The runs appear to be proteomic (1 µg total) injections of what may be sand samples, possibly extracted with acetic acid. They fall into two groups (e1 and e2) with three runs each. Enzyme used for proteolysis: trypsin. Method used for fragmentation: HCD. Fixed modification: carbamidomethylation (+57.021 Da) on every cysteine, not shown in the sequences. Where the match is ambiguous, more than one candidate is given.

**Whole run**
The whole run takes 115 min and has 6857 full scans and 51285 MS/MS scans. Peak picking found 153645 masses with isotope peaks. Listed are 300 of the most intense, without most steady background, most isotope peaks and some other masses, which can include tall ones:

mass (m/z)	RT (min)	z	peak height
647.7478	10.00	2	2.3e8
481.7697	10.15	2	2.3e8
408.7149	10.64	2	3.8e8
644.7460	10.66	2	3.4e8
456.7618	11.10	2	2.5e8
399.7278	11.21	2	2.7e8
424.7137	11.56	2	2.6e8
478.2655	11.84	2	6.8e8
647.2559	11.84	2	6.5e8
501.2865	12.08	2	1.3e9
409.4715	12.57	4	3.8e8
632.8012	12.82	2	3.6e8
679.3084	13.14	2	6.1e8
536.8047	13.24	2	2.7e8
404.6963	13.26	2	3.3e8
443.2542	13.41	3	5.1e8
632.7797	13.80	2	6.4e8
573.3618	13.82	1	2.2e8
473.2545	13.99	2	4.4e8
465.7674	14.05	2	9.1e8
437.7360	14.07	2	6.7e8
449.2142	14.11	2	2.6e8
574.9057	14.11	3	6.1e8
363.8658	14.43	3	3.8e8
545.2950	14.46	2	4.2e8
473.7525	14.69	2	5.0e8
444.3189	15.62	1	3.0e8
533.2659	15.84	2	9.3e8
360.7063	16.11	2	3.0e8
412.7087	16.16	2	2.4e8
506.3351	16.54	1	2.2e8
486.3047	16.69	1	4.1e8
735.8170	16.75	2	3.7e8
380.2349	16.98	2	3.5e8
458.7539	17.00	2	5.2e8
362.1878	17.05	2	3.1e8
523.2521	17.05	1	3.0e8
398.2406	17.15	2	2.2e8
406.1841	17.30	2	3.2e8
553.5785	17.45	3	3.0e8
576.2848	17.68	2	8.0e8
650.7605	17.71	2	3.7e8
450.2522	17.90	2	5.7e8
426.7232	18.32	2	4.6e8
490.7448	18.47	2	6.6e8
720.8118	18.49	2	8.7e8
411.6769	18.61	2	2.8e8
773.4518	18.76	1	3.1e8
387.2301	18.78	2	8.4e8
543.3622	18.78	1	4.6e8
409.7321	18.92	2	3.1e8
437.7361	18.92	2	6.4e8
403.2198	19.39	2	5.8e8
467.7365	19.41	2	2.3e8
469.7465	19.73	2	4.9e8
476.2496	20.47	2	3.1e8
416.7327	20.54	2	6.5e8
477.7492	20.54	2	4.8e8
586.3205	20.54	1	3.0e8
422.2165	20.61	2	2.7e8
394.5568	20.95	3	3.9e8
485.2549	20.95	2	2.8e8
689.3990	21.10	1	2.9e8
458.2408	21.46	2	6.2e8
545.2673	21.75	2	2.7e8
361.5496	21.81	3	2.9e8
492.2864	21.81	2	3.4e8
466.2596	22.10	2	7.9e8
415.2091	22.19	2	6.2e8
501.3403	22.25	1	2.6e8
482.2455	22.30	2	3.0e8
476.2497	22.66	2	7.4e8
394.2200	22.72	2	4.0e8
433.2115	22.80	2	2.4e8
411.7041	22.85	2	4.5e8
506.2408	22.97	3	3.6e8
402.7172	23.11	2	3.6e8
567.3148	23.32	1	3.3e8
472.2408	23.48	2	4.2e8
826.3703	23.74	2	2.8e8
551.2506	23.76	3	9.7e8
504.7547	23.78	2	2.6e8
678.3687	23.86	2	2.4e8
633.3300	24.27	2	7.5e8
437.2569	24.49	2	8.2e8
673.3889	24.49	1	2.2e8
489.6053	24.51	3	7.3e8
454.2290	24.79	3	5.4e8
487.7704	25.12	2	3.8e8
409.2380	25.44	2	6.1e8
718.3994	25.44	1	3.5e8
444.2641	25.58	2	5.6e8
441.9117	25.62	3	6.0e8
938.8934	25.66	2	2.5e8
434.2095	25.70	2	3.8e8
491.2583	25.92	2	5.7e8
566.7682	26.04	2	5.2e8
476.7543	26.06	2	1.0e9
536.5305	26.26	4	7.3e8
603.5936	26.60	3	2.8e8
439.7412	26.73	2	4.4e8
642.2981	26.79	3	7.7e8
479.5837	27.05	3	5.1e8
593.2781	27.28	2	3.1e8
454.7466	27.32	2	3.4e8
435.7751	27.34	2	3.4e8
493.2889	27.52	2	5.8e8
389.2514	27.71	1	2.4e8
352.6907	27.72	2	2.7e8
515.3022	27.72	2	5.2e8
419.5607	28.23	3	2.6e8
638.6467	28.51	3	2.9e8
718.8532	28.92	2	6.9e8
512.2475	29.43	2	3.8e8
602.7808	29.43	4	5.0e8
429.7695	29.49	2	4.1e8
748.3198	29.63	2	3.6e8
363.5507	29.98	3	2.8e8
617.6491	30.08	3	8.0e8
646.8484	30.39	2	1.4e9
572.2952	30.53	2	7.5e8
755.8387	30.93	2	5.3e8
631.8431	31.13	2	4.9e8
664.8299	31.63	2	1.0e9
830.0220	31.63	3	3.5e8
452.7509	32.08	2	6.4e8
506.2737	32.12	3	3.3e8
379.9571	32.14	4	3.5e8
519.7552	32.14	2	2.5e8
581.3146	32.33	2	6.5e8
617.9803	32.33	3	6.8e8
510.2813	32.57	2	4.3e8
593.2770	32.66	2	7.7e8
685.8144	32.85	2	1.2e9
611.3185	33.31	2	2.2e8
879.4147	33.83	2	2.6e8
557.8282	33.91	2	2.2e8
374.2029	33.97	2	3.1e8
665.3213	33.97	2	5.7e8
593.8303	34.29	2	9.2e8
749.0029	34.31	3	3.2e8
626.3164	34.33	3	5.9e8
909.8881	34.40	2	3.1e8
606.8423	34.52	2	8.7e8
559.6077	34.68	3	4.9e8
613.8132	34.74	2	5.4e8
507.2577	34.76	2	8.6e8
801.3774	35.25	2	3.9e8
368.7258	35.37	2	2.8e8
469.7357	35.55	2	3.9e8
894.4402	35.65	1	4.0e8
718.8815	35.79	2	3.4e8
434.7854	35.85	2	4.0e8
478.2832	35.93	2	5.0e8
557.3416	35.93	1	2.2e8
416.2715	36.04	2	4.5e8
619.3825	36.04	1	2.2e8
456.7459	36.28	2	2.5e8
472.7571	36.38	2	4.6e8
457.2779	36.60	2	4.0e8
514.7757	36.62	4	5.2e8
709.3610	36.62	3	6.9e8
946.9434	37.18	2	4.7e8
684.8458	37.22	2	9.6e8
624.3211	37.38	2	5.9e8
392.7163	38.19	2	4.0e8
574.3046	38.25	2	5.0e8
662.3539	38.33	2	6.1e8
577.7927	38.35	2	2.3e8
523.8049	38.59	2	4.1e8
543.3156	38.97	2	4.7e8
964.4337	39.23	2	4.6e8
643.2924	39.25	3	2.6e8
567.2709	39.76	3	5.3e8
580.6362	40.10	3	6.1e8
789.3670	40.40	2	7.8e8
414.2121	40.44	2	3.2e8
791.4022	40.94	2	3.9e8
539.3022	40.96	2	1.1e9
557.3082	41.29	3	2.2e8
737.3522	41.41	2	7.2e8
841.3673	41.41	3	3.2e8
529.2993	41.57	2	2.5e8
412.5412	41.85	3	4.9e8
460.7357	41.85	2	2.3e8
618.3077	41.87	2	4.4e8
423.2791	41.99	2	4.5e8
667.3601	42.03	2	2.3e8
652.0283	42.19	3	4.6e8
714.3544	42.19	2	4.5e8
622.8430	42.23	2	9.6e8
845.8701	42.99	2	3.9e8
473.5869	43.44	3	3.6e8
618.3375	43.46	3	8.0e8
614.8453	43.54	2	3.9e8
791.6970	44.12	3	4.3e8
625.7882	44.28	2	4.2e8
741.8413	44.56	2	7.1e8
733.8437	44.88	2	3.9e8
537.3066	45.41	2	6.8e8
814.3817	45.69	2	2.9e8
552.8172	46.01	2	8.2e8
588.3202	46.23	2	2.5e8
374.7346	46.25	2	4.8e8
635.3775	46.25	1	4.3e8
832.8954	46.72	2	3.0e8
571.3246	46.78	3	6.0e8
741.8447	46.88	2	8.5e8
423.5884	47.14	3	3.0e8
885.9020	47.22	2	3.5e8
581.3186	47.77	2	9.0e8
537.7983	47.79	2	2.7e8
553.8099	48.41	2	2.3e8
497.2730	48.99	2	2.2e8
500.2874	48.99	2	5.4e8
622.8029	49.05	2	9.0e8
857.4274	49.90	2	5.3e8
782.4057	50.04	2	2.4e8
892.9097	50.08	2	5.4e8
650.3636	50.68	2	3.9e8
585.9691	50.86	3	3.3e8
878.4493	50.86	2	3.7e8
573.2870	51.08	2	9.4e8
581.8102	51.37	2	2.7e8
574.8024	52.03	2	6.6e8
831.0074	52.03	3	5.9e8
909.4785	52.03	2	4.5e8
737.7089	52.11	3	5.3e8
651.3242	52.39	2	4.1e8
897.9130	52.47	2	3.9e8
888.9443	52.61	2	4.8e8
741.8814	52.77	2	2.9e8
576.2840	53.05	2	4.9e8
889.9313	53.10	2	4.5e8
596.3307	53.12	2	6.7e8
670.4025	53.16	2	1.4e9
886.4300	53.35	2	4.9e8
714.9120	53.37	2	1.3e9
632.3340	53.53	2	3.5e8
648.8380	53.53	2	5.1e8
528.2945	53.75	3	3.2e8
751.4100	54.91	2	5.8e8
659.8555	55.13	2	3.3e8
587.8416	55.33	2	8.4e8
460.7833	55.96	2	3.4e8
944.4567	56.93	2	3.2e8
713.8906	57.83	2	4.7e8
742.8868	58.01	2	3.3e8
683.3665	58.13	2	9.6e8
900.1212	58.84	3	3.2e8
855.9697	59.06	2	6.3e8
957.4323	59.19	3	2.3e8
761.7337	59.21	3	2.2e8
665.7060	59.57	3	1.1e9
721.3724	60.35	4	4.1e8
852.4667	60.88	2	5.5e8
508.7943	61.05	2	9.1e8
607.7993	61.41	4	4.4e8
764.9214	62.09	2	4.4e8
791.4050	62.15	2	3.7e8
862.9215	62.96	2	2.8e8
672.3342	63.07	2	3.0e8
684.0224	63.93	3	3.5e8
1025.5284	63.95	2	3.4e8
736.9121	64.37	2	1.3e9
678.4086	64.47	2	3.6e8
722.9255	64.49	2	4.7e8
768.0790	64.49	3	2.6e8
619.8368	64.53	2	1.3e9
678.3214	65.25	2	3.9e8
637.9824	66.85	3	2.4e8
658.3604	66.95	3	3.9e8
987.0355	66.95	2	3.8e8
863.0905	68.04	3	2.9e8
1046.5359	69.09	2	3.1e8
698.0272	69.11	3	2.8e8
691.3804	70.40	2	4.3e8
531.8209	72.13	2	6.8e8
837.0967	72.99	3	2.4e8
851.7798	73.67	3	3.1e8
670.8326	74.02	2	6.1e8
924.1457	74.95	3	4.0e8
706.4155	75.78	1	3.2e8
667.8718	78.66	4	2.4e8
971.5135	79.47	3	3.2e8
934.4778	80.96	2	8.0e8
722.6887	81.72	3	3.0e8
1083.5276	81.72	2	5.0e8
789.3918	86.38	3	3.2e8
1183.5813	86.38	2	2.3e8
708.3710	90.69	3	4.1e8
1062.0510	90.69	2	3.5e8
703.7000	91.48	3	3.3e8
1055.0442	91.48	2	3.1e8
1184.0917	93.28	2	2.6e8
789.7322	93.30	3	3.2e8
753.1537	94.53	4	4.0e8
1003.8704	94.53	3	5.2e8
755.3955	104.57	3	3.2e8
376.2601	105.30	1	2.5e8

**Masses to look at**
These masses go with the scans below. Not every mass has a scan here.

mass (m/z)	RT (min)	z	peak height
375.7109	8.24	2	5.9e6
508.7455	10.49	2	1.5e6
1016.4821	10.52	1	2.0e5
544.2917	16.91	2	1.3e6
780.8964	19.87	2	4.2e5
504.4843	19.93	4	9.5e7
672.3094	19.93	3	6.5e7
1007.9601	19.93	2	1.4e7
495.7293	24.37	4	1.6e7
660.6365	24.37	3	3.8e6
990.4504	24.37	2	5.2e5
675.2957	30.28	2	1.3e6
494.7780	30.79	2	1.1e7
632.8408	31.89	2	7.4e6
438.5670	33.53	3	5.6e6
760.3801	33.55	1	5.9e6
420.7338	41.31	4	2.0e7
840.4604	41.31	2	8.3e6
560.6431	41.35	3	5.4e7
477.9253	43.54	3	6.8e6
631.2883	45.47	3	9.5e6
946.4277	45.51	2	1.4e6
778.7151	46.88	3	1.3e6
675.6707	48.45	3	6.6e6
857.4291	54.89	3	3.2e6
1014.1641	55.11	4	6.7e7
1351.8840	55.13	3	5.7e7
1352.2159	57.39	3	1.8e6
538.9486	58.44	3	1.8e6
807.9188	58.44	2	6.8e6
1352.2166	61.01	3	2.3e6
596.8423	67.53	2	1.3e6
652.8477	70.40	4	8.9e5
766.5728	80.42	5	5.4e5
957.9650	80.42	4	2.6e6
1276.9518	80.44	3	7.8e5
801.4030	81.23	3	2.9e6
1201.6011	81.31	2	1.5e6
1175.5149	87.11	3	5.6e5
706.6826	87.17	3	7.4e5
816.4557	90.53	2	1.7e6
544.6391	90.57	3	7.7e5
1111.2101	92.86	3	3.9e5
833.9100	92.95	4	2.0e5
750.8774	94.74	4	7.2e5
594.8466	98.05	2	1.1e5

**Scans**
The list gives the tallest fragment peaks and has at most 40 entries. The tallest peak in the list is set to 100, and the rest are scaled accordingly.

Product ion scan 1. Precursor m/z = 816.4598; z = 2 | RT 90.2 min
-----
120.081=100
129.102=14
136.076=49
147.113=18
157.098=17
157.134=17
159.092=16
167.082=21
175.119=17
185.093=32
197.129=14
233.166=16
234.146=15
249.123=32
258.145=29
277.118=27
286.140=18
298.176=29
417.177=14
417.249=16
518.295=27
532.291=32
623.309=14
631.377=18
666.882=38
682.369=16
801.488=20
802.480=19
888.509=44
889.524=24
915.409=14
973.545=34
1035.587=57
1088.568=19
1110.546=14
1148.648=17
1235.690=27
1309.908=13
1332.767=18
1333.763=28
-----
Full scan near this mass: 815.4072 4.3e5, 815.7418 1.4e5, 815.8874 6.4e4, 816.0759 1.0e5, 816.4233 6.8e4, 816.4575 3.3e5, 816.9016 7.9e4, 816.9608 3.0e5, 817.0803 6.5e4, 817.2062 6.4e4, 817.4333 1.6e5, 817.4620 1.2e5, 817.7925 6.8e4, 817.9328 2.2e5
Fragment matches: 147.113 y1; 234.146 y2; 518.295 y5; 631.377 y6; 801.488 y8; 888.509 y9; 1035.587 y10; 1235.690 y12; 1332.767 y13; 666.882 y13^2; 129.102 y1-H2O; 258.145 internal SGL; 298.176 internal IPS; 120.081 immonium F; 1333.763 y13+i
Top candidate: ADIPSLFSGLLNGLSK (99%)

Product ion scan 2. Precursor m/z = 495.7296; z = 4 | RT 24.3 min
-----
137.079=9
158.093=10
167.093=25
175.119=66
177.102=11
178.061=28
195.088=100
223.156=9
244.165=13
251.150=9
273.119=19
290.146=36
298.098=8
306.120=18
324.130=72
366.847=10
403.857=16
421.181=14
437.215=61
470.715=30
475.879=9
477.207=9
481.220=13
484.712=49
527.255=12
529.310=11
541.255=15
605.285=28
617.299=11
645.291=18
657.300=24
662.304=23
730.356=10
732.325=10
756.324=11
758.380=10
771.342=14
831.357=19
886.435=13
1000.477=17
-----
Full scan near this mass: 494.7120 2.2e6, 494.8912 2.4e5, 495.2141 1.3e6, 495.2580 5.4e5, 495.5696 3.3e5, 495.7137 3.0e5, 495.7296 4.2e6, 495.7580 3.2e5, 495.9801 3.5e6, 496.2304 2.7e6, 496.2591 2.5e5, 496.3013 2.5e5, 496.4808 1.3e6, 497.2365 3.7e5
Fragment matches: 175.119 y1; 290.146 y2; 437.215 y3; 657.300 y5; 771.342 y6; 195.088 b2; 324.130 b3; 421.181 b4; 831.357 b7; 484.712 b8^2; 541.255 b9^2; 605.285 b10^2; 403.857 b10^3; 662.304 b11^2; 158.093 y1-NH3; 273.119 y2-NH3; 477.207 y4-NH3; 306.120 b3-H2O; 167.093 a2; 223.156 internal HI-CO; 251.150 internal HI; 298.098 internal CH; 645.291 internal PLCHH; 758.380 internal PLCHHI
Top candidate: GHEPLCHHIQNYGFDR (99%)

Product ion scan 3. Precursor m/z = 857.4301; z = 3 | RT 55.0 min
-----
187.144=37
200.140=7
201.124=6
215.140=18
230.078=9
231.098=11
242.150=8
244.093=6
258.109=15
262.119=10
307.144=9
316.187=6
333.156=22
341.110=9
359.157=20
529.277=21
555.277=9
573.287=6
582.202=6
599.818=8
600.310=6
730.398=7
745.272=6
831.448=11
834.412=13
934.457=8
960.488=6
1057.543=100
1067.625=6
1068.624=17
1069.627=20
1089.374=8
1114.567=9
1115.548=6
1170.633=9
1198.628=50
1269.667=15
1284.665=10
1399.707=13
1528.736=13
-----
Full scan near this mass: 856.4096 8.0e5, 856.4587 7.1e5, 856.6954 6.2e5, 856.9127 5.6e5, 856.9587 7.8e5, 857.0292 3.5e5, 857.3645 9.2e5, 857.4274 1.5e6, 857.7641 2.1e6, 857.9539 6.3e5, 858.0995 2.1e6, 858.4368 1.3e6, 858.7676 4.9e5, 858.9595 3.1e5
Fragment matches: no assignments
Top candidate: unknown

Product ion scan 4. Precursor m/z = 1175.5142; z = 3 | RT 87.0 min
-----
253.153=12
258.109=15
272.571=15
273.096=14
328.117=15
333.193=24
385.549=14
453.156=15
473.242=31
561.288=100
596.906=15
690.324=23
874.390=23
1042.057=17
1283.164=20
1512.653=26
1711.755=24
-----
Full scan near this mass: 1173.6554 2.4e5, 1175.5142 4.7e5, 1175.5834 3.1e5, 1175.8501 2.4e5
Fragment matches: 333.193 y2; 561.288 y4; 690.324 y5; 1512.653 y11; 1711.755 y13; 258.109 internal EQ; 473.242 internal PFID
Top candidate: QNSEEYAPFIDEGMTVAQYCEQEIEPMWK at M+2 (50%) / QN[Deamidated]SEEYAPFIDEGMTVAQYCEQEIEPMWK at M+1 (5%)

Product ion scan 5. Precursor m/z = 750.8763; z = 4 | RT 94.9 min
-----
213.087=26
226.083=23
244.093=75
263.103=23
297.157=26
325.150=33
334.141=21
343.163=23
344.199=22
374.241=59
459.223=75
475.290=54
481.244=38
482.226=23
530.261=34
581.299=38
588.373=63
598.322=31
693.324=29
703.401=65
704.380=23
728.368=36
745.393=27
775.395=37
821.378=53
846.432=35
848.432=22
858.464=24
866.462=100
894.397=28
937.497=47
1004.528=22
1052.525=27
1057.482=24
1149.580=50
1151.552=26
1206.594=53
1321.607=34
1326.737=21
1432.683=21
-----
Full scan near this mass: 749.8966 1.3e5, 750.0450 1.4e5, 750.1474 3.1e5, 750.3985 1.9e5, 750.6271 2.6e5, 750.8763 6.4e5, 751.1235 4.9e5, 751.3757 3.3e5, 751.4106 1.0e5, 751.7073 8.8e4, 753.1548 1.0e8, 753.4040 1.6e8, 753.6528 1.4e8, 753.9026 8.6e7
Fragment matches: 374.241 y4; 475.290 y5; 588.373 y6; 703.401 y7; 866.462 y8; 937.497 y9; 1052.525 y10; 1149.580 y11; 1206.594 y12; 1321.607 y13; 244.093 b2; 343.163 b3; 598.322 b6; 745.393 b7; 858.464 b8; 1432.683 y14-NH3; 226.083 b2-H2O; 325.150 b3-H2O; 481.244 b5-H2O; 482.226 b5-NH3; 581.299 b6-NH3; 728.368 b7-NH3; 213.087 internal PD; 263.103 internal FD; 334.141 internal FDA; 344.199 internal PVF; 459.223 internal PVFD; 530.261 internal PVFDA; 693.324 internal PVFDAY
Top candidate: ENVVGVFLPVFDAYQDGPDAYDLTGLGK at M+1 (99%)

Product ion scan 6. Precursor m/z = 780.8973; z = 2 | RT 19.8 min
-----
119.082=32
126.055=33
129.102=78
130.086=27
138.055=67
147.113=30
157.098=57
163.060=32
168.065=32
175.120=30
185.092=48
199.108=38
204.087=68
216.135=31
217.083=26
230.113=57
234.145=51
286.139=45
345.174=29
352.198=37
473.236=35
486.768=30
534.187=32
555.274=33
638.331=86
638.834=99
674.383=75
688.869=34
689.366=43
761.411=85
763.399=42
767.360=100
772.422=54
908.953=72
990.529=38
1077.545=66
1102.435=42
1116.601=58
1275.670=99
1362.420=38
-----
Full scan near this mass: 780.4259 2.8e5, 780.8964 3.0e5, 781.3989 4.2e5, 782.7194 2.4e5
Fragment matches: 175.120 y1; 674.383 y6; 761.411 y7; 990.529 y9; 1077.545 y10; 1275.670 y12; 638.331 y12^2; 185.092 b2; 286.139 b3; 486.768 y9-H2O^2; 157.098 a2; 638.834 y12^2+i
Top candidate: SPTPTSTQSPTSTLR (99%)

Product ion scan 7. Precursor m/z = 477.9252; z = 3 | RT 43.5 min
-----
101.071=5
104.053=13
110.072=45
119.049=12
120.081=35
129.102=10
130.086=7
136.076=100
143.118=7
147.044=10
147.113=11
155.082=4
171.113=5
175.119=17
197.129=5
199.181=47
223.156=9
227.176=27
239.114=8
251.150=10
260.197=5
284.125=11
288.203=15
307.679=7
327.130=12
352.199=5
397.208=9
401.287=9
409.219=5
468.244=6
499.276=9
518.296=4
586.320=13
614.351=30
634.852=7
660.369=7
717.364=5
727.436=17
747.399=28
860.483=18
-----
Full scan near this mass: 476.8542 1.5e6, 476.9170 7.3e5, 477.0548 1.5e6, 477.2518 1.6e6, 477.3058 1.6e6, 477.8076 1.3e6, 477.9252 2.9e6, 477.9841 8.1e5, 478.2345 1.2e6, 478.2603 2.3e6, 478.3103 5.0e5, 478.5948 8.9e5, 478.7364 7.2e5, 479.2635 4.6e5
Fragment matches: 175.119 y1; 288.203 y2; 401.287 y3; 660.369 y6; 747.399 y7; 860.483 y8; 499.276 y9^2; 634.852 y12^2; 143.118 internal GL-CO; 171.113 internal GL; 199.181 internal LL-CO; 223.156 internal HL-CO; 227.176 internal LL; 239.114 internal TH; 251.150 internal HL; 352.199 internal LTH; 409.219 internal GLTH; 110.072 immonium H; 136.076 immonium Y
Top candidate: YGLTHLSSGDLLR (99%)

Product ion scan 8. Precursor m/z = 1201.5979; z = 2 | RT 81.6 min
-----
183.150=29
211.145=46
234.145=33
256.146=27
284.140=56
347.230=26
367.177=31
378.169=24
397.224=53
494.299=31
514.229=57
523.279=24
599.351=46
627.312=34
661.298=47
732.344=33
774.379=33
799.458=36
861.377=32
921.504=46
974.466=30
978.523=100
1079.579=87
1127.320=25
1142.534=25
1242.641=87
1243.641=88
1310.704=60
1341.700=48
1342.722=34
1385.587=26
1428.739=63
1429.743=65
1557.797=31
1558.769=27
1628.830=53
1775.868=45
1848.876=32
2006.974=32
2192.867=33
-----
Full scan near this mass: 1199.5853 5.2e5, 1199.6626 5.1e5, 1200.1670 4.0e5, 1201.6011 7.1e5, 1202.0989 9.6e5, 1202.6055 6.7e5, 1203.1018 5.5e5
Fragment matches: 234.145 y2; 347.230 y3; 494.299 y4; 921.504 y8; 978.523 y9; 1079.579 y10; 1242.641 y11; 1341.700 y12; 1428.739 y13; 1557.797 y14; 1628.830 y15; 1775.868 y16; 211.145 b2; 397.224 b3; 627.312 b5; 774.379 b6; 974.466 b8; 1142.534 b10-H2O; 183.150 a2; 256.146 internal PW-CO; 284.140 internal PW; 378.169 internal TEF; 514.229 internal PWTE; 661.298 internal PWTEF; 1243.641 y11+i; 1429.743 y13+i
Top candidate: LPWTEFAESVYTGPTTQFLSK (99%)

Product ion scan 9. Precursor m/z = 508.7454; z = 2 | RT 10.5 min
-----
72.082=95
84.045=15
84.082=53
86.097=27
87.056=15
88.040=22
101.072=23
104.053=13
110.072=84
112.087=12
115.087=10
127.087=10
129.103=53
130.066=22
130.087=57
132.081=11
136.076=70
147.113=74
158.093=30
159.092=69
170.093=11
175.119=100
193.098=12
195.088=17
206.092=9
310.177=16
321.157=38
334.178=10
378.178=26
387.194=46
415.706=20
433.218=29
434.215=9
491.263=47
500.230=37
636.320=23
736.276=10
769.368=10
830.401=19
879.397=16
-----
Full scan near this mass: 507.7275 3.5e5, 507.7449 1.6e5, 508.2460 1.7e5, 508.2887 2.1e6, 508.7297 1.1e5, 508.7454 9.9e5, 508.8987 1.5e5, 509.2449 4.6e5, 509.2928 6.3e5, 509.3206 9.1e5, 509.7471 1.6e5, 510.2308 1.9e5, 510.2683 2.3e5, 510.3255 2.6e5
Fragment matches: 147.113 y1; 636.320 y6; 387.194 y7^2; 830.401 y8; 415.706 y8^2; 129.103 y1-H2O; 130.087 y1-NH3; 500.230 precursor-NH3^2; 195.088 internal GH; 72.082 immonium V; 84.082 immonium K-NH3; 88.040 immonium D; 110.072 immonium H; 159.092 immonium W
Top candidate: WGHDSTSVK (99%)

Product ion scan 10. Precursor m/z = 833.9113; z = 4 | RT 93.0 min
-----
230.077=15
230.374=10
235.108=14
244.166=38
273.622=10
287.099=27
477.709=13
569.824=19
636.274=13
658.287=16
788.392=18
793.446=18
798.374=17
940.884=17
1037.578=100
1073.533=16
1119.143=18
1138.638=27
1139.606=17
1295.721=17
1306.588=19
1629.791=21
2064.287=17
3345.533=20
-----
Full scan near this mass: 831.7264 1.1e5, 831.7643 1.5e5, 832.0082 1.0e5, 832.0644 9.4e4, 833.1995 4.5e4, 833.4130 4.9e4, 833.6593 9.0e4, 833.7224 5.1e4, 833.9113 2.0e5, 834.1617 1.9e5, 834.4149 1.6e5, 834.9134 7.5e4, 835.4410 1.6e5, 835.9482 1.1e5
Fragment matches: 244.166 y2; 1629.791 y14; 230.077 b2; 287.099 b3; 788.392 b8; 658.287 b7-NH3
Top candidate: DNGIFGAIPTGAASMVTVPAGVDCTYFFDIPK at M+1 (60%)

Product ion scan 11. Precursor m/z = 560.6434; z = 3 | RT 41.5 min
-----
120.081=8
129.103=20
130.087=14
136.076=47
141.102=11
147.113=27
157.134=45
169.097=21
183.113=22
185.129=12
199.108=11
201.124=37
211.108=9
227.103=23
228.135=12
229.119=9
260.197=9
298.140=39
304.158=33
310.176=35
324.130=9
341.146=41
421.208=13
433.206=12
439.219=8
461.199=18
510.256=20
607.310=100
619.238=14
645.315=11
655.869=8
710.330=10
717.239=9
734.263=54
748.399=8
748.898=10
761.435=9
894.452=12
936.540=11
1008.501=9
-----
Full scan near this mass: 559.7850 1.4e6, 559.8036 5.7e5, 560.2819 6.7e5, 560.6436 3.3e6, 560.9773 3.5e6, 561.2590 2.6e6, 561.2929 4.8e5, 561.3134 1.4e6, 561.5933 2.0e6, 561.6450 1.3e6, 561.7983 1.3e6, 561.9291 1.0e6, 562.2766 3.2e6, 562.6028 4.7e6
Fragment matches: 147.113 y1; 260.197 y2; 936.540 y8; 748.399 y13^2; 185.129 b2; 645.315 b6; 129.103 y1-H2O; 130.087 y1-NH3; 157.134 a2; 324.130 internal ADH; 136.076 immonium Y; 748.898 y13^2+i
Top candidate: ALADHHVYLEGTLLK (85%)

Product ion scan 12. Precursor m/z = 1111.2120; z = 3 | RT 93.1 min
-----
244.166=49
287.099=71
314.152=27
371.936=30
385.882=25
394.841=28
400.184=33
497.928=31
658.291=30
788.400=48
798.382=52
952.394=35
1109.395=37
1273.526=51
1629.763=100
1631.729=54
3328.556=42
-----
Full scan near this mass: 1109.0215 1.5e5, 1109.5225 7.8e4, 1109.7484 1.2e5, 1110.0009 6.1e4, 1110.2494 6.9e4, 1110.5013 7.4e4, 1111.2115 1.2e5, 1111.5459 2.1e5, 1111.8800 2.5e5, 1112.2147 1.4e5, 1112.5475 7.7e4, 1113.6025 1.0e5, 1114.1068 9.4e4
Fragment matches: 244.166 y2; 1629.763 y14; 287.099 b3; 400.184 b4; 788.400 b8; 658.291 b7-NH3
Top candidate: DNGIFGAIPTGAASMVTVPAGVDCTYFFDIPK (60%)

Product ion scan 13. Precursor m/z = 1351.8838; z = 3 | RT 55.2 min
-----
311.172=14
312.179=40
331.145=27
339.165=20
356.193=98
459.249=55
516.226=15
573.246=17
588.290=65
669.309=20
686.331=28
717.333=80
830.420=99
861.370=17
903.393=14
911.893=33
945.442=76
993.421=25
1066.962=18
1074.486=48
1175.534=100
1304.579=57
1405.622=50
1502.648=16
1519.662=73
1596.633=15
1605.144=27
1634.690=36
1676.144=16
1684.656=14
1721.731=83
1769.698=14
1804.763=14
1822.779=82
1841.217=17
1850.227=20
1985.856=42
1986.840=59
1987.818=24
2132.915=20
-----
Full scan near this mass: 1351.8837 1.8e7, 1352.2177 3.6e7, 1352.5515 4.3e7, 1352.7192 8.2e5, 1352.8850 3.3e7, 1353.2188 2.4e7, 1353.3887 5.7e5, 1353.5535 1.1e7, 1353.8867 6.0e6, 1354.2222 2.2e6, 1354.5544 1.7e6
Fragment matches: 312.179 y2; 459.249 y3; 588.290 y4; 717.333 y5; 830.420 y6; 945.442 y7; 1074.486 y8; 1175.534 y9; 1304.579 y10; 1405.622 y11; 1519.662 y12; 1634.690 y13; 1721.731 y14; 861.370 y14^2; 1822.779 y15; 911.893 y15^2; 1985.856 y16; 993.421 y16^2; 2132.915 y17; 1066.962 y17^2; 1684.656 y28^2; 1769.698 y30^2; 356.193 b3; 516.226 b4; 573.246 b5; 686.331 b6; 903.393 b8; 1502.648 y12-NH3; 1804.763 y15-H2O; 1676.144 y28-NH3^2; 1841.217 y31-NH3^2; 339.165 b3-NH3; 669.309 b6-NH3; 331.145 internal LCG
Top candidate: NQLCGLCGNNDDESTNEFYTSDNTETEDIEEFHR (99%)

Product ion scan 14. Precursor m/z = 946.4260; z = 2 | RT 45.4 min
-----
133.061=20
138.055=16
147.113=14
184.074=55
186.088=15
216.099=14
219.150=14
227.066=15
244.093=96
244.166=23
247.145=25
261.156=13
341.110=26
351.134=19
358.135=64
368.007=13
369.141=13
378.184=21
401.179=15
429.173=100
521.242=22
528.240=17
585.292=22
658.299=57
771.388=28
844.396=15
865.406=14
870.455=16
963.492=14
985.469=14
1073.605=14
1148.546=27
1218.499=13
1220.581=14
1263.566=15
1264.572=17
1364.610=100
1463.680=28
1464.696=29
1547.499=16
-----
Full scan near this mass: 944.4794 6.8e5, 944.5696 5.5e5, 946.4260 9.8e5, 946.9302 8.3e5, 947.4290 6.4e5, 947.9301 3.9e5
Fragment matches: 147.113 y1; 261.156 y2; 521.242 y4; 658.299 y5; 771.388 y6; 870.455 y7; 985.469 y8; 1148.546 y9; 1263.566 y10; 1364.610 y11; 1463.680 y12; 244.093 b2; 358.135 b3; 429.173 b4; 528.240 b5; 227.066 b2-NH3; 341.110 b3-NH3; 216.099 a2; 401.179 a4; 186.088 internal NA; 1264.572 y10+i; 1464.696 y12+i
Top candidate: DQNAVTDYDVLHMENK (99%)

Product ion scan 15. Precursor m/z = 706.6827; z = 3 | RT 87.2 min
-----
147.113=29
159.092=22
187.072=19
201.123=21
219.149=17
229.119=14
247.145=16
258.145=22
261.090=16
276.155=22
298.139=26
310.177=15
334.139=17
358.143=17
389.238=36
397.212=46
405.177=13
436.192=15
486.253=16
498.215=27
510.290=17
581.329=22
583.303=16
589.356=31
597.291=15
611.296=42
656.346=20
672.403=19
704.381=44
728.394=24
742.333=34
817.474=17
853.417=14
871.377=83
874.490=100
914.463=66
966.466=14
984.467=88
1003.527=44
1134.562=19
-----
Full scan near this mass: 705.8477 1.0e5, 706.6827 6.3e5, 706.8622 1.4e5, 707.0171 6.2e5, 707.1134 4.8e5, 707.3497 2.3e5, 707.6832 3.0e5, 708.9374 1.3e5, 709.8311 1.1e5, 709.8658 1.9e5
Fragment matches: 147.113 y1; 276.155 y2; 389.238 y3; 589.356 y5; 704.381 y6; 817.474 y7; 874.490 y8; 1003.527 y9; 1134.562 y10; 498.215 b4; 611.296 b5; 742.333 b6; 871.377 b7; 436.192 b7^2; 984.467 b8; 258.145 y2-H2O; 583.303 a5; 187.072 internal EG; 201.123 internal SL; 229.119 internal LD; 261.090 internal ME
Top candidate: MQTHLMELMEGLDSLIEK (99%)

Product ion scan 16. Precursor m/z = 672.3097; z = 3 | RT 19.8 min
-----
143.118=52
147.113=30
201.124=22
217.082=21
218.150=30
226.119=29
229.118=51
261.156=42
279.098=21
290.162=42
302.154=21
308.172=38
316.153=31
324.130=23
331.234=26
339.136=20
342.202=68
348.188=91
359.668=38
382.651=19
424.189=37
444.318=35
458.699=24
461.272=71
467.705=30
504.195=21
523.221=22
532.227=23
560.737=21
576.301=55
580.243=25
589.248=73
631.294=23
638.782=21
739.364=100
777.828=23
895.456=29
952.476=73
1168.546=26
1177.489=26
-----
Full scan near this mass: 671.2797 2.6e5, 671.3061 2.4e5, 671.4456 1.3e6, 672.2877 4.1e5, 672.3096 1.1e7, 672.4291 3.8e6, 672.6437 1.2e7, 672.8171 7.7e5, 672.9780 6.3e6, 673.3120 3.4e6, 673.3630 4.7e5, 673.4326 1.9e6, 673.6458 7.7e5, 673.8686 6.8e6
Fragment matches: 147.113 y1; 261.156 y2; 348.188 y3; 461.272 y4; 576.301 y5; 739.364 y6; 895.456 y8; 952.476 y9; 1168.546 y11; 308.172 b3; 631.294 b6; 316.153 b6^2; 359.668 b7^2; 424.189 b8^2; 467.705 b9^2; 532.227 b10^2; 560.737 b11^2; 1177.489 b12; 589.248 b12^2; 638.782 b13^2; 777.828 b15^2; 290.162 b3-H2O; 458.699 b9-H2O^2; 523.221 b10-H2O^2; 580.243 b12-H2O^2; 143.118 a2; 201.124 internal IS; 217.082 internal SE; 229.118 internal DI; 279.098 internal YD; 324.130 internal HGE
Top candidate: GIHGEHSESEGGVYDISNK (99%)

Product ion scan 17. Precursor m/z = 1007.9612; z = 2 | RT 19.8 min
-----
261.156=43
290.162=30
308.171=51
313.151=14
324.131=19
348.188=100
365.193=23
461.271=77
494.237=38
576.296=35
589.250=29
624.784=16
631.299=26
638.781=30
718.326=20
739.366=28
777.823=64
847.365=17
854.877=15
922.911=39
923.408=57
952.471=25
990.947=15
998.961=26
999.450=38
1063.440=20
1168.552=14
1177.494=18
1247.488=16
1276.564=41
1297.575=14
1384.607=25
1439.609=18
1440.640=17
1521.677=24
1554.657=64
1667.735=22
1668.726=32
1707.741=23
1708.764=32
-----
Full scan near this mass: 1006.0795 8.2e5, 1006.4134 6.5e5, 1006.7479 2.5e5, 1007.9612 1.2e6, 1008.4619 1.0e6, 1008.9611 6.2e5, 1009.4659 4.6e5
Same neutral mass as scan 16, at another charge and at about the same time. Shared peaks include scan 16's b15^2, y2, y3, y4, y5, y6, y9 and y11.
Fragment matches: 261.156 y2; 348.188 y3; 461.271 y4; 576.296 y5; 739.366 y6; 952.471 y9; 1168.552 y11; 1297.575 y12; 1384.607 y13; 1521.677 y14; 1707.741 y16; 922.911 y17^2; 308.171 b3; 365.193 b4; 494.237 b5; 631.299 b6; 718.326 b7; 847.365 b8; 1063.440 b10; 1177.494 b12; 589.250 b12^2; 1276.564 b13; 638.781 b13^2; 1439.609 b14; 1554.657 b15; 777.823 b15^2; 1667.735 b16; 290.162 b3-H2O; 998.961 precursor-H2O^2; 999.450 precursor-NH3^2; 324.131 internal HGE; 923.408 y17^2+i; 1668.726 b16+i
Top candidate: GIHGEHSESEGGVYDISNK (99%)

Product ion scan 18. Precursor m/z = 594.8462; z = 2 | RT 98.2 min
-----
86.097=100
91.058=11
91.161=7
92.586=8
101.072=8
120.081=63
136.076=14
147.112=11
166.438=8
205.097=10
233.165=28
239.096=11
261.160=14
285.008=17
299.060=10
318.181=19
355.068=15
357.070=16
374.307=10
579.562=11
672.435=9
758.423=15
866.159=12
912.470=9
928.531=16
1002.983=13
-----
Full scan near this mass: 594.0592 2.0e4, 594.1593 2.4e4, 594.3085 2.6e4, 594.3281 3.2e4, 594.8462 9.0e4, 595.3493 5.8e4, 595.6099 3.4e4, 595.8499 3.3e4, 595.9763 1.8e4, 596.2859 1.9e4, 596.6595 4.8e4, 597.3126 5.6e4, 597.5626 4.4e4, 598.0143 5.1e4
Fragment matches: 147.112 y1; 758.423 y6; 928.531 y8; 261.160 b2; 318.181 b3; 233.165 a2; 205.097 internal FG; 86.097 immonium L/I; 120.081 immonium F
Top candidate: LFGIFGFLFK (90%)

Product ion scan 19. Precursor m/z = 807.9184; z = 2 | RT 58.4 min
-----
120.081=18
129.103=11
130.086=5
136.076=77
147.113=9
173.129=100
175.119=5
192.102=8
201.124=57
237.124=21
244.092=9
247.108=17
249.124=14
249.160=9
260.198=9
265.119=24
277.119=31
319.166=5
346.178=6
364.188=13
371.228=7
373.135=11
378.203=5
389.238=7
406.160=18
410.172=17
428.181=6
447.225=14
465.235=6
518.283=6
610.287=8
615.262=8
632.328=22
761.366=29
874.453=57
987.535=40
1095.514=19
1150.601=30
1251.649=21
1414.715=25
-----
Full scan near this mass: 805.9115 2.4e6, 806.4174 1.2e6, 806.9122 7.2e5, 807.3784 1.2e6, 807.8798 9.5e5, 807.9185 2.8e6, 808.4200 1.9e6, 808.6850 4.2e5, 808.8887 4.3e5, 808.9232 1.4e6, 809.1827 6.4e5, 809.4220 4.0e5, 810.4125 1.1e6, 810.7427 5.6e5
Fragment matches: 147.113 y1; 260.198 y2; 389.238 y3; 518.283 y4; 632.328 y5; 761.366 y6; 874.453 y7; 987.535 y8; 1150.601 y9; 1251.649 y10; 1414.715 y11; 201.124 b2; 364.188 b3; 465.235 b4; 129.103 y1-H2O; 130.086 y1-NH3; 371.228 y3-H2O; 346.178 b3-H2O; 447.225 b4-H2O; 610.287 b5-H2O; 173.129 a2; 237.124 internal YT-CO; 244.092 internal EN; 247.108 internal YT-H2O; 265.119 internal YT; 373.135 internal ENE; 378.203 internal TYI; 410.172 internal YTY-H2O; 428.181 internal YTY; 136.076 immonium Y
Top candidate: TVYTYILENEELK (99%)

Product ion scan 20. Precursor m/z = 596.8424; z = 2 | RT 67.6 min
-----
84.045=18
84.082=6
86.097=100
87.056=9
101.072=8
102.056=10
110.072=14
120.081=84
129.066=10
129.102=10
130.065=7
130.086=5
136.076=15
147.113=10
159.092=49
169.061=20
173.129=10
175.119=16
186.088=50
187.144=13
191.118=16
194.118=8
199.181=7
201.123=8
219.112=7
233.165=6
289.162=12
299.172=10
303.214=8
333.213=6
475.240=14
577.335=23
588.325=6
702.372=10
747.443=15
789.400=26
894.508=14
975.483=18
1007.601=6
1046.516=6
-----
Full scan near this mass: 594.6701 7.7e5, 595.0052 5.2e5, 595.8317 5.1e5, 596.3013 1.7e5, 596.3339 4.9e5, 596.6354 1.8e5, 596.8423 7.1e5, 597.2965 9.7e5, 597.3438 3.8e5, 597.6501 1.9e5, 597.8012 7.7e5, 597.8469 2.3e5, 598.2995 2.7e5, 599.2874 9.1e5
Fragment matches: 147.113 y1; 333.213 y3; 577.335 y5; 747.443 y7; 894.508 y8; 1007.601 y9; 186.088 b2; 299.172 b3; 129.102 y1-H2O; 130.086 y1-NH3; 169.061 b2-NH3; 588.325 precursor-NH3^2; 84.045 immonium Q-NH3; 84.082 immonium K-NH3; 86.097 immonium L/I; 101.072 immonium Q; 120.081 immonium F
Top candidate: GQLFGLPFSVK (99%)
Further peaks fit a co-eluting peptide: FAWSNLWGGR, charge 2, m/z 597.30; its peaks: 175.119 y1; 219.112 b2; 289.162 y3; 475.240 y4; 702.372 y6; 789.400 y7; 975.483 y8; 1046.516 y9

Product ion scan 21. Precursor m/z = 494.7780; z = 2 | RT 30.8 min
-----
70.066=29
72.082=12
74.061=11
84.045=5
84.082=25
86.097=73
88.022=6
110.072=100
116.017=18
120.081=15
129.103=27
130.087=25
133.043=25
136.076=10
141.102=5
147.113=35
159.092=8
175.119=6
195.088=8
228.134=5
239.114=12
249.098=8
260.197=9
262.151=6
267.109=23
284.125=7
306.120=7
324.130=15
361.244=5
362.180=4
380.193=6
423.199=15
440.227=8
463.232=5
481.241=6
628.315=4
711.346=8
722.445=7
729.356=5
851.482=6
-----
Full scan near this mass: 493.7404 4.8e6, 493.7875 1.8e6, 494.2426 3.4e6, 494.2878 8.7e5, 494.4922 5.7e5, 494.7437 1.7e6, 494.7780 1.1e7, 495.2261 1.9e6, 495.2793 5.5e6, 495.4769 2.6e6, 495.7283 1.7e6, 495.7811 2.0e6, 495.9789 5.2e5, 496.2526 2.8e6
Fragment matches: 147.113 y1; 260.197 y2; 361.244 y3; 722.445 y6; 851.482 y7; 267.109 b2; 380.193 b3; 481.241 b4; 628.315 b5; 729.356 b6; 129.103 y1-H2O; 130.087 y1-NH3; 249.098 b2-H2O; 362.180 b3-H2O; 463.232 b4-H2O; 711.346 b6-H2O; 239.114 a2; 74.061 immonium T; 84.045 immonium E-H2O; 84.082 immonium K-NH3; 86.097 immonium L/I; 110.072 immonium H; 120.081 immonium F
Top candidate: HEITFTLK (99%)

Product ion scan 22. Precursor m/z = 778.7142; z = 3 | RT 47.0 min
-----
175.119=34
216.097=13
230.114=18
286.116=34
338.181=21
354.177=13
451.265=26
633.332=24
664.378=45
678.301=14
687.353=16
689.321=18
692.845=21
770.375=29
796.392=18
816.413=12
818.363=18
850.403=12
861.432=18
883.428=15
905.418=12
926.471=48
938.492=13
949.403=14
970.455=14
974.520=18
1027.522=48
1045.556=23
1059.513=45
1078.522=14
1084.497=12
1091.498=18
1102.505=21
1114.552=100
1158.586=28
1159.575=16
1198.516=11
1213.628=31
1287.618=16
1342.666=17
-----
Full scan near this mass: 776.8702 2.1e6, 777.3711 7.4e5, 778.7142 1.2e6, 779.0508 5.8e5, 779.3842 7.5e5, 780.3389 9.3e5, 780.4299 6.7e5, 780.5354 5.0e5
Fragment matches: 175.119 y1; 338.181 y2; 451.265 y3; 664.378 y5; 926.471 y7; 1027.522 y8; 1114.552 y9; 1213.628 y10; 1342.666 y11; 230.114 b3; 770.375 y13-H2O^2; 1078.522 y19-H2O^2; 216.097 internal QS
Top candidate: TGATCKVGQSEVSTFDNVIYR at M+2 (95%)

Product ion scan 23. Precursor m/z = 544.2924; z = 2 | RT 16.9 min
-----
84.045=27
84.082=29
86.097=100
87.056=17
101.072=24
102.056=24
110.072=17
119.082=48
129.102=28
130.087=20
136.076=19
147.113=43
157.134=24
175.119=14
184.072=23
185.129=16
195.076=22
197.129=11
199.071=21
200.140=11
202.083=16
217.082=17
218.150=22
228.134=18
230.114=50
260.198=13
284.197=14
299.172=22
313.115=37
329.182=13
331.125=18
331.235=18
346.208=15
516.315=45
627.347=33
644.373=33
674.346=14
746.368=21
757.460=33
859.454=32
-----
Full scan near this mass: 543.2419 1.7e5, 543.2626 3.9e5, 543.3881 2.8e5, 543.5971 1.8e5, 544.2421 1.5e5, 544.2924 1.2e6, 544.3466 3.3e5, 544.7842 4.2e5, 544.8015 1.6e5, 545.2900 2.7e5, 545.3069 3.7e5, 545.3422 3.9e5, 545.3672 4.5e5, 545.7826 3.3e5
Fragment matches: 147.113 y1; 218.150 y2; 346.208 y3; 516.315 y5; 644.373 y6; 757.460 y7; 202.083 b3; 331.125 b4; 129.102 y1-H2O; 130.087 y1-NH3; 200.140 y2-H2O; 329.182 y3-NH3; 627.347 y6-NH3; 184.072 b3-H2O; 313.115 b4-H2O; 87.056 a2; 199.071 internal SE-H2O; 217.082 internal SE; 299.172 internal IQG; 84.045 immonium E-H2O; 84.082 immonium K-NH3; 86.097 immonium L/I; 101.072 immonium Q; 102.056 immonium E
Top candidate: GGSEIQGIQAK (99%)

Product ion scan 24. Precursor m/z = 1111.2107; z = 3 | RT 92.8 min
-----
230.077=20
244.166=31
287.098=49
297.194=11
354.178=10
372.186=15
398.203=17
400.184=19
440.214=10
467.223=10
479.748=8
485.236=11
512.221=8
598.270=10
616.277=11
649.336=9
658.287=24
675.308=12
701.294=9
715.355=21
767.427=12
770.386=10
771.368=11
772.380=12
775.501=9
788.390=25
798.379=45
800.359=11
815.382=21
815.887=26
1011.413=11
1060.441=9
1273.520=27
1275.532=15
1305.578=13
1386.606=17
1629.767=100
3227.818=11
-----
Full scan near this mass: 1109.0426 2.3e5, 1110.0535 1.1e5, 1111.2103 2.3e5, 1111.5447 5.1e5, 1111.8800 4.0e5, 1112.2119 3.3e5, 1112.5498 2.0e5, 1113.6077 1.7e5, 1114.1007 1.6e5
Fragment matches: 244.166 y2; 1305.578 y10; 1629.767 y14; 815.382 y14^2; 230.077 b2; 287.098 b3; 400.184 b4; 675.308 b7; 788.390 b8; 658.287 b7-NH3; 770.386 b8-H2O; 771.368 b8-NH3; 372.186 a4; 398.203 internal PTGAA; 440.214 internal PAGVD; 485.236 internal PTGAAS; 815.887 y14^2+i
Top candidate: DNGIFGAIPTGAASMVTVPAGVDCTYFFDIPK (90%)

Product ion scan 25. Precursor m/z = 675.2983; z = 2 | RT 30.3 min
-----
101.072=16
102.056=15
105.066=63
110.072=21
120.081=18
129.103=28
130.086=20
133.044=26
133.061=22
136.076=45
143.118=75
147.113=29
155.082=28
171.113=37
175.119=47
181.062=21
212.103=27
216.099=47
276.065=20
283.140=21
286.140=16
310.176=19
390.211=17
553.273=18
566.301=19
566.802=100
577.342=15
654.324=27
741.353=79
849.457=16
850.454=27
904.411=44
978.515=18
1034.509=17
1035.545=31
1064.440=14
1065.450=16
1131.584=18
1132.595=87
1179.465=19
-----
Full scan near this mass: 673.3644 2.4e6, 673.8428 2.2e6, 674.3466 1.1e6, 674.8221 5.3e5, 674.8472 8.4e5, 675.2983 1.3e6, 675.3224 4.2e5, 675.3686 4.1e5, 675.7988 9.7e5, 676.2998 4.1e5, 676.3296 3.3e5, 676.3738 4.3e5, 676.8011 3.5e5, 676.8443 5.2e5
Fragment matches: 175.119 y1; 390.211 y3; 553.273 y4; 654.324 y5; 741.353 y6; 904.411 y7; 1064.440 y8; 1179.465 y9; 171.113 b2; 286.140 b3; 143.118 a2; 133.044 immonium C(cam); 136.076 immonium Y; 1065.450 y8+i
Top candidate: GLDCYSTYTNR (99%)

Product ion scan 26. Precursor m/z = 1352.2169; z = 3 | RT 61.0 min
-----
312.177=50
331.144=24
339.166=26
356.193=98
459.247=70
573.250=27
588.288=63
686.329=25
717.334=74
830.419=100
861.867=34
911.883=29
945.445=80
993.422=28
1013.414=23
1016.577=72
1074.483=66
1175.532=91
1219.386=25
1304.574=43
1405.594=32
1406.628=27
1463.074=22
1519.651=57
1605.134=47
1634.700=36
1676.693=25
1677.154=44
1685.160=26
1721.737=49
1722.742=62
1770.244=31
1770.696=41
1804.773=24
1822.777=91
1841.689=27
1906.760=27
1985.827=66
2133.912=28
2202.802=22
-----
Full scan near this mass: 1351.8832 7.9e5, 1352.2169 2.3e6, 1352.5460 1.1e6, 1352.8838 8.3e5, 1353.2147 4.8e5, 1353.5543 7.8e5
Fragment matches: 312.177 y2; 459.247 y3; 588.288 y4; 717.334 y5; 830.419 y6; 945.445 y7; 1074.483 y8; 1175.532 y9; 1304.574 y10; 1519.651 y12; 1634.700 y13; 1721.737 y14; 1822.777 y15; 911.883 y15^2; 1985.827 y16; 993.422 y16^2; 1605.134 y27^2; 1685.160 y28^2; 1906.760 y32^2; 356.193 b3; 573.250 b5; 686.329 b6; 1804.773 y15-H2O; 1841.689 y31-NH3^2; 339.166 b3-NH3; 331.144 internal LCG; 1722.742 y14+i
Top candidate: NQLCGLCGN[Deamidated]NDDESTNEFYTSDNTETEDIEEFHR (35%) / NQLCGLCGNNDDESTN[Deamidated]EFYTSDNTETEDIEEFHR (30%) / NQLCGLCGNN[Deamidated]DDESTNEFYTSDNTETEDIEEFHR (25%)

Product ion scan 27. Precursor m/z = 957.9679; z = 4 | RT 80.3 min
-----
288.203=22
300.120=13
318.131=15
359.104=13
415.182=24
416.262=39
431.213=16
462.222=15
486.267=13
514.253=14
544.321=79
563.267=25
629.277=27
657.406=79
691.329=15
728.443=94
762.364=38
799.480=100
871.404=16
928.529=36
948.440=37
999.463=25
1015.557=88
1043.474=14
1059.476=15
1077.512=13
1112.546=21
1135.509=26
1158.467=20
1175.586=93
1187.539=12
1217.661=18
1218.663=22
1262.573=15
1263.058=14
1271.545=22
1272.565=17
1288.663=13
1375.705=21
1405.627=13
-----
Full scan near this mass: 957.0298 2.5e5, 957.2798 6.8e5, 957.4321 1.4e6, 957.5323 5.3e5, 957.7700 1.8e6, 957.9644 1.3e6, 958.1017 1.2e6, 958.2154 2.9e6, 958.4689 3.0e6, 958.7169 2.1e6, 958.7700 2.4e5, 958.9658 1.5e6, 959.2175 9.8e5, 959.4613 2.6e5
Fragment matches: 288.203 y2; 416.262 y3; 544.321 y4; 657.406 y5; 728.443 y6; 799.480 y7; 928.529 y8; 1015.557 y9; 1175.586 y10; 1288.663 y11; 1375.705 y12; 415.182 b4; 514.253 b5; 629.277 b6; 871.404 b8; 999.463 b9; 1112.546 b10; 1135.509 b21^2; 1262.573 b24-NH3^2
Top candidate: LADDVDLEQIANECHGFVGADLASLCSEAALQQIR (90%)
Further peaks fit a co-eluting peptide: TSELVYNQESEWAEQQWAQTGEEK, charge 3, m/z 957.43; its peaks: 318.131 b3; 431.213 b4; 462.222 y4; 563.267 y5; 691.329 y6; 762.364 y7; 948.440 y8

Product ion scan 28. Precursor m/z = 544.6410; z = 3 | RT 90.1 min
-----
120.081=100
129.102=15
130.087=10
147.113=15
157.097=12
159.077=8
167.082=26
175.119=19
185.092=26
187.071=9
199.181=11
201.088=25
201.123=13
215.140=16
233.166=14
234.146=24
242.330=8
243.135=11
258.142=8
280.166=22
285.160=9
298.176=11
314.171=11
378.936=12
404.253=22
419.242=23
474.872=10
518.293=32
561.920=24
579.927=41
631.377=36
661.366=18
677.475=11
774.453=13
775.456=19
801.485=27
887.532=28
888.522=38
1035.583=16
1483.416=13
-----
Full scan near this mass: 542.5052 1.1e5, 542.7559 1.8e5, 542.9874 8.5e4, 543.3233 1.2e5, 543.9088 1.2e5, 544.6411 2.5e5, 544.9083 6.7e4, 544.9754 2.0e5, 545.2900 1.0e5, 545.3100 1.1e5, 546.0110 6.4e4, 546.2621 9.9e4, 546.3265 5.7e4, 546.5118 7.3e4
The same neutral mass as scan 1, at another charge and at about the same time. Recurring here: that scan's y1, y2, y5, y6, y8, y9 and y10.
Fragment matches: 147.113 y1; 234.146 y2; 404.253 y4; 518.293 y5; 631.377 y6; 801.485 y8; 888.522 y9; 1035.583 y10; 187.071 b2; 129.102 y1-H2O; 130.087 y1-NH3; 159.077 a2; 157.097 internal PS-CO; 167.082 internal PS-H2O; 185.092 internal PS; 201.123 internal SL; 280.166 internal IPS-H2O; 298.176 internal IPS; 120.081 immonium F
Top candidate: ADIPSLFSGLLNGLSK (99%)

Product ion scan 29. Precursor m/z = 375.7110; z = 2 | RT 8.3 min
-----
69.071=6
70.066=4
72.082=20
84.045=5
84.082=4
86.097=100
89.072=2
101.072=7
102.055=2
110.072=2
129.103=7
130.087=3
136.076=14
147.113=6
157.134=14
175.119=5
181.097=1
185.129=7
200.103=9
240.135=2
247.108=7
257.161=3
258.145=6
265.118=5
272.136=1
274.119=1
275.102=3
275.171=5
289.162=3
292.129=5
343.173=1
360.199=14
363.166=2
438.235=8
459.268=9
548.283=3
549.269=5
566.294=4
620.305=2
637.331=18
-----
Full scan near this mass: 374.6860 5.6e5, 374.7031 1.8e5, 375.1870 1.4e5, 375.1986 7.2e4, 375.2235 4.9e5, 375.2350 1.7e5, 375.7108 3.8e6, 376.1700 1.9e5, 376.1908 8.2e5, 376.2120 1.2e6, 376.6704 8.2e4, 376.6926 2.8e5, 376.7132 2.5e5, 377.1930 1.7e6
Fragment matches: no assignments
Top candidate: no reliable match

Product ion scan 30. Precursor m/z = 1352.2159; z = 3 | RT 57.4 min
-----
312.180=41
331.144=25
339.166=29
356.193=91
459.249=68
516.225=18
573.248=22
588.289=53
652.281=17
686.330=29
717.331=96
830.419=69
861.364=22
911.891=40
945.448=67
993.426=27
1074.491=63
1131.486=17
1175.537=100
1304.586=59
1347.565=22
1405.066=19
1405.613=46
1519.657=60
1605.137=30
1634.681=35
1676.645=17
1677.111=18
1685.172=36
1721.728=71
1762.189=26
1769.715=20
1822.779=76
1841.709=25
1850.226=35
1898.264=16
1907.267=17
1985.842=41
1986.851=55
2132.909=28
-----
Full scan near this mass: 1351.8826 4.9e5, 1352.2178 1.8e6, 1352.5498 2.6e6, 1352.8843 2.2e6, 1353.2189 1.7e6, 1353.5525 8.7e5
Against scan 13, this peptide measures about 1.00 Da heavier. The peaks in common include that scan's y13, y14, y14^2, y15, y15^2, y16, y16^2 and y17. Moved by the same mass, divided by the ion's charge: scan 13's y28^2 to 1685.172.
Fragment matches: 312.180 y2; 459.249 y3; 588.289 y4; 717.331 y5; 830.419 y6; 945.448 y7; 1074.491 y8; 1175.537 y9; 1304.586 y10; 1405.613 y11; 1519.657 y12; 1634.681 y13; 1721.728 y14; 861.364 y14^2; 1822.779 y15; 911.891 y15^2; 1985.842 y16; 993.426 y16^2; 2132.909 y17; 1347.565 y22^2; 1405.066 y23^2; 1605.137 y27^2; 1685.172 y28^2; 1850.226 y31^2; 356.193 b3; 516.225 b4; 573.248 b5; 686.330 b6; 1131.486 b10; 1676.645 y28-NH3^2; 1841.709 y31-NH3^2; 1898.264 y32-NH3^2; 339.166 b3-NH3; 331.144 internal LCG; 1986.851 y16+i
Top candidate: NQLCGLCGNNDDESTN[Deamidated]EFYTSDNTETEDIEEFHR (80%) / NQLCGLCGN[Deamidated]NDDESTNEFYTSDNTETEDIEEFHR (5%)

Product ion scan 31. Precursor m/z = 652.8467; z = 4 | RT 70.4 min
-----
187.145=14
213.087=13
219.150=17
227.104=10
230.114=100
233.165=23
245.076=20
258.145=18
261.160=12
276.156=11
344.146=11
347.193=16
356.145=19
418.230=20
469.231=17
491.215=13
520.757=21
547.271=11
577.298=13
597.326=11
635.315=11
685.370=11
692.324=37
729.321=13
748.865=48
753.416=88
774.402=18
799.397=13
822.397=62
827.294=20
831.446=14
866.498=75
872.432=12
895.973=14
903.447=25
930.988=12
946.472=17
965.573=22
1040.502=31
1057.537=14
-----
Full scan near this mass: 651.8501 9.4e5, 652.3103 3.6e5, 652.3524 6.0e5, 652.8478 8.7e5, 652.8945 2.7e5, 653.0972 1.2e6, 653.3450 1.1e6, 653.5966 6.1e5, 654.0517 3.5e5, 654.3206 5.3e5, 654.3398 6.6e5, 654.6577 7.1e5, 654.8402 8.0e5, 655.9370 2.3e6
Fragment matches: 276.156 y2; 347.193 y3; 418.230 y4; 547.271 y5; 774.402 y7; 903.447 y8; 1040.502 y9; 520.757 y9^2; 577.298 y10^2; 692.324 y12^2; 748.865 y13^2; 822.397 y14^2; 753.416 b7; 866.498 b8; 965.573 b9; 258.145 y2-H2O; 227.104 internal PE; 233.165 internal FL-CO; 261.160 internal FL; 344.146 internal LDD; 356.145 internal PEE; 469.231 internal PEEI; 491.215 internal FLDD
Top candidate: LGVKPEEIVFLDDLHENIEAAEK (99%)

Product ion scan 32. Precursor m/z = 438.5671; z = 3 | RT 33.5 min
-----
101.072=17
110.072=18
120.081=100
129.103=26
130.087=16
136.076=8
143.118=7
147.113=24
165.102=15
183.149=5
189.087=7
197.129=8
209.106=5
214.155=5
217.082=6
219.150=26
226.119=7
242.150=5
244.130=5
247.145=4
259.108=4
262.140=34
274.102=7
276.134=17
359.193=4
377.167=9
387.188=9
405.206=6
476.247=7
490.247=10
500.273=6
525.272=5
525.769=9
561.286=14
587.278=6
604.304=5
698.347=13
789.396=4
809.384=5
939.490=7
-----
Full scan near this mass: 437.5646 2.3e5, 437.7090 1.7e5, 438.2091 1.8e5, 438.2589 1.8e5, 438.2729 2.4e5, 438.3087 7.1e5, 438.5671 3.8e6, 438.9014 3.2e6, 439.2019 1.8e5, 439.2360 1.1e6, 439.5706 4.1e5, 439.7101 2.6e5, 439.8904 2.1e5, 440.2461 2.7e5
Fragment matches: 147.113 y1; 262.140 y2; 377.167 y3; 189.087 y3^2; 490.247 y4; 561.286 y5; 698.347 y6; 939.490 y8; 247.145 b2; 129.103 y1-H2O; 130.087 y1-NH3; 244.130 y2-H2O; 809.384 y7-NH3; 525.272 y9-H2O^2; 525.769 y9-NH3^2; 219.150 a2; 214.155 internal QL-CO; 242.150 internal QL; 276.134 internal FQ; 101.072 immonium Q; 110.072 immonium H; 120.081 immonium F
Top candidate: VFQLQHAIDDK (99%)

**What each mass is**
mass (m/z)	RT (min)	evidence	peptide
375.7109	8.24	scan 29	unlabelled
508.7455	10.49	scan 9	WGHDSTSVK
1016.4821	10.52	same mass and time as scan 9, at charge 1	WGHDSTSVK
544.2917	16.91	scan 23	GGSEIQGIQAK
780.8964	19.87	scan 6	SPTPTSTQSPTSTLR
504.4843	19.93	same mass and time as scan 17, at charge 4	GIHGEHSESEGGVYDISNK
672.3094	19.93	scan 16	GIHGEHSESEGGVYDISNK
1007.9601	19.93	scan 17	GIHGEHSESEGGVYDISNK
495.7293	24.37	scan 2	GHEPLCHHIQNYGFDR
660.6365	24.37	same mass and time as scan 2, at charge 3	GHEPLCHHIQNYGFDR
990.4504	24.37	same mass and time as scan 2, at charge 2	GHEPLCHHIQNYGFDR
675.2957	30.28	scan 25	GLDCYSTYTNR
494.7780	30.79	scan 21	HEITFTLK
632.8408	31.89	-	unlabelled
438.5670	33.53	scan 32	VFQLQHAIDDK
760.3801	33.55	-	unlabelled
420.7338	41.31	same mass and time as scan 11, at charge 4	ALADHHVYLEGTLLK
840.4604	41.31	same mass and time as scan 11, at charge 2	ALADHHVYLEGTLLK
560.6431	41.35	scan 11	ALADHHVYLEGTLLK
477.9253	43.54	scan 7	YGLTHLSSGDLLR
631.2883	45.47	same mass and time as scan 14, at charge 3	DQNAVTDYDVLHMENK
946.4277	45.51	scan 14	DQNAVTDYDVLHMENK
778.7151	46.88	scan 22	TGATCKVGQSEVSTFDNVIYR at M+2
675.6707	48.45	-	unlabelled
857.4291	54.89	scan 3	unlabelled
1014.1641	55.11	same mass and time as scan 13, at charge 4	NQLCGLCGNNDDESTNEFYTSDNTETEDIEEFHR
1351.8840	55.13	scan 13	NQLCGLCGNNDDESTNEFYTSDNTETEDIEEFHR
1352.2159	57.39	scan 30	NQLCGLCGNNDDESTN[Deamidated]EFYTSDNTETEDIEEFHR (site uncertain)
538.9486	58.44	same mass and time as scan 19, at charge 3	TVYTYILENEELK
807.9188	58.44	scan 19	TVYTYILENEELK
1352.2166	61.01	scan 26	NQLCGLCGN[Deamidated]NDDESTNEFYTSDNTETEDIEEFHR (site uncertain)
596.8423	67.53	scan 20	GQLFGLPFSVK
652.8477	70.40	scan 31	LGVKPEEIVFLDDLHENIEAAEK
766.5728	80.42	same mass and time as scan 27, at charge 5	LADDVDLEQIANECHGFVGADLASLCSEAALQQIR
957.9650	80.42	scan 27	LADDVDLEQIANECHGFVGADLASLCSEAALQQIR
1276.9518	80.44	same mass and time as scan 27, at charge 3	LADDVDLEQIANECHGFVGADLASLCSEAALQQIR
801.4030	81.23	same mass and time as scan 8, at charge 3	LPWTEFAESVYTGPTTQFLSK
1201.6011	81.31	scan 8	LPWTEFAESVYTGPTTQFLSK
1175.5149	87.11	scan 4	QNSEEYAPFIDEGMTVAQYCEQEIEPMWK at M+2 (uncertain)
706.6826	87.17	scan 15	MQTHLMELMEGLDSLIEK
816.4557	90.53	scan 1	ADIPSLFSGLLNGLSK
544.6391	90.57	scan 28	ADIPSLFSGLLNGLSK
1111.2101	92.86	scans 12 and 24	DNGIFGAIPTGAASMVTVPAGVDCTYFFDIPK
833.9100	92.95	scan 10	DNGIFGAIPTGAASMVTVPAGVDCTYFFDIPK at M+1 (uncertain)
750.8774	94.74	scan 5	ENVVGVFLPVFDAYQDGPDAYDLTGLGK at M+1
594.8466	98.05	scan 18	LFGIFGFLFK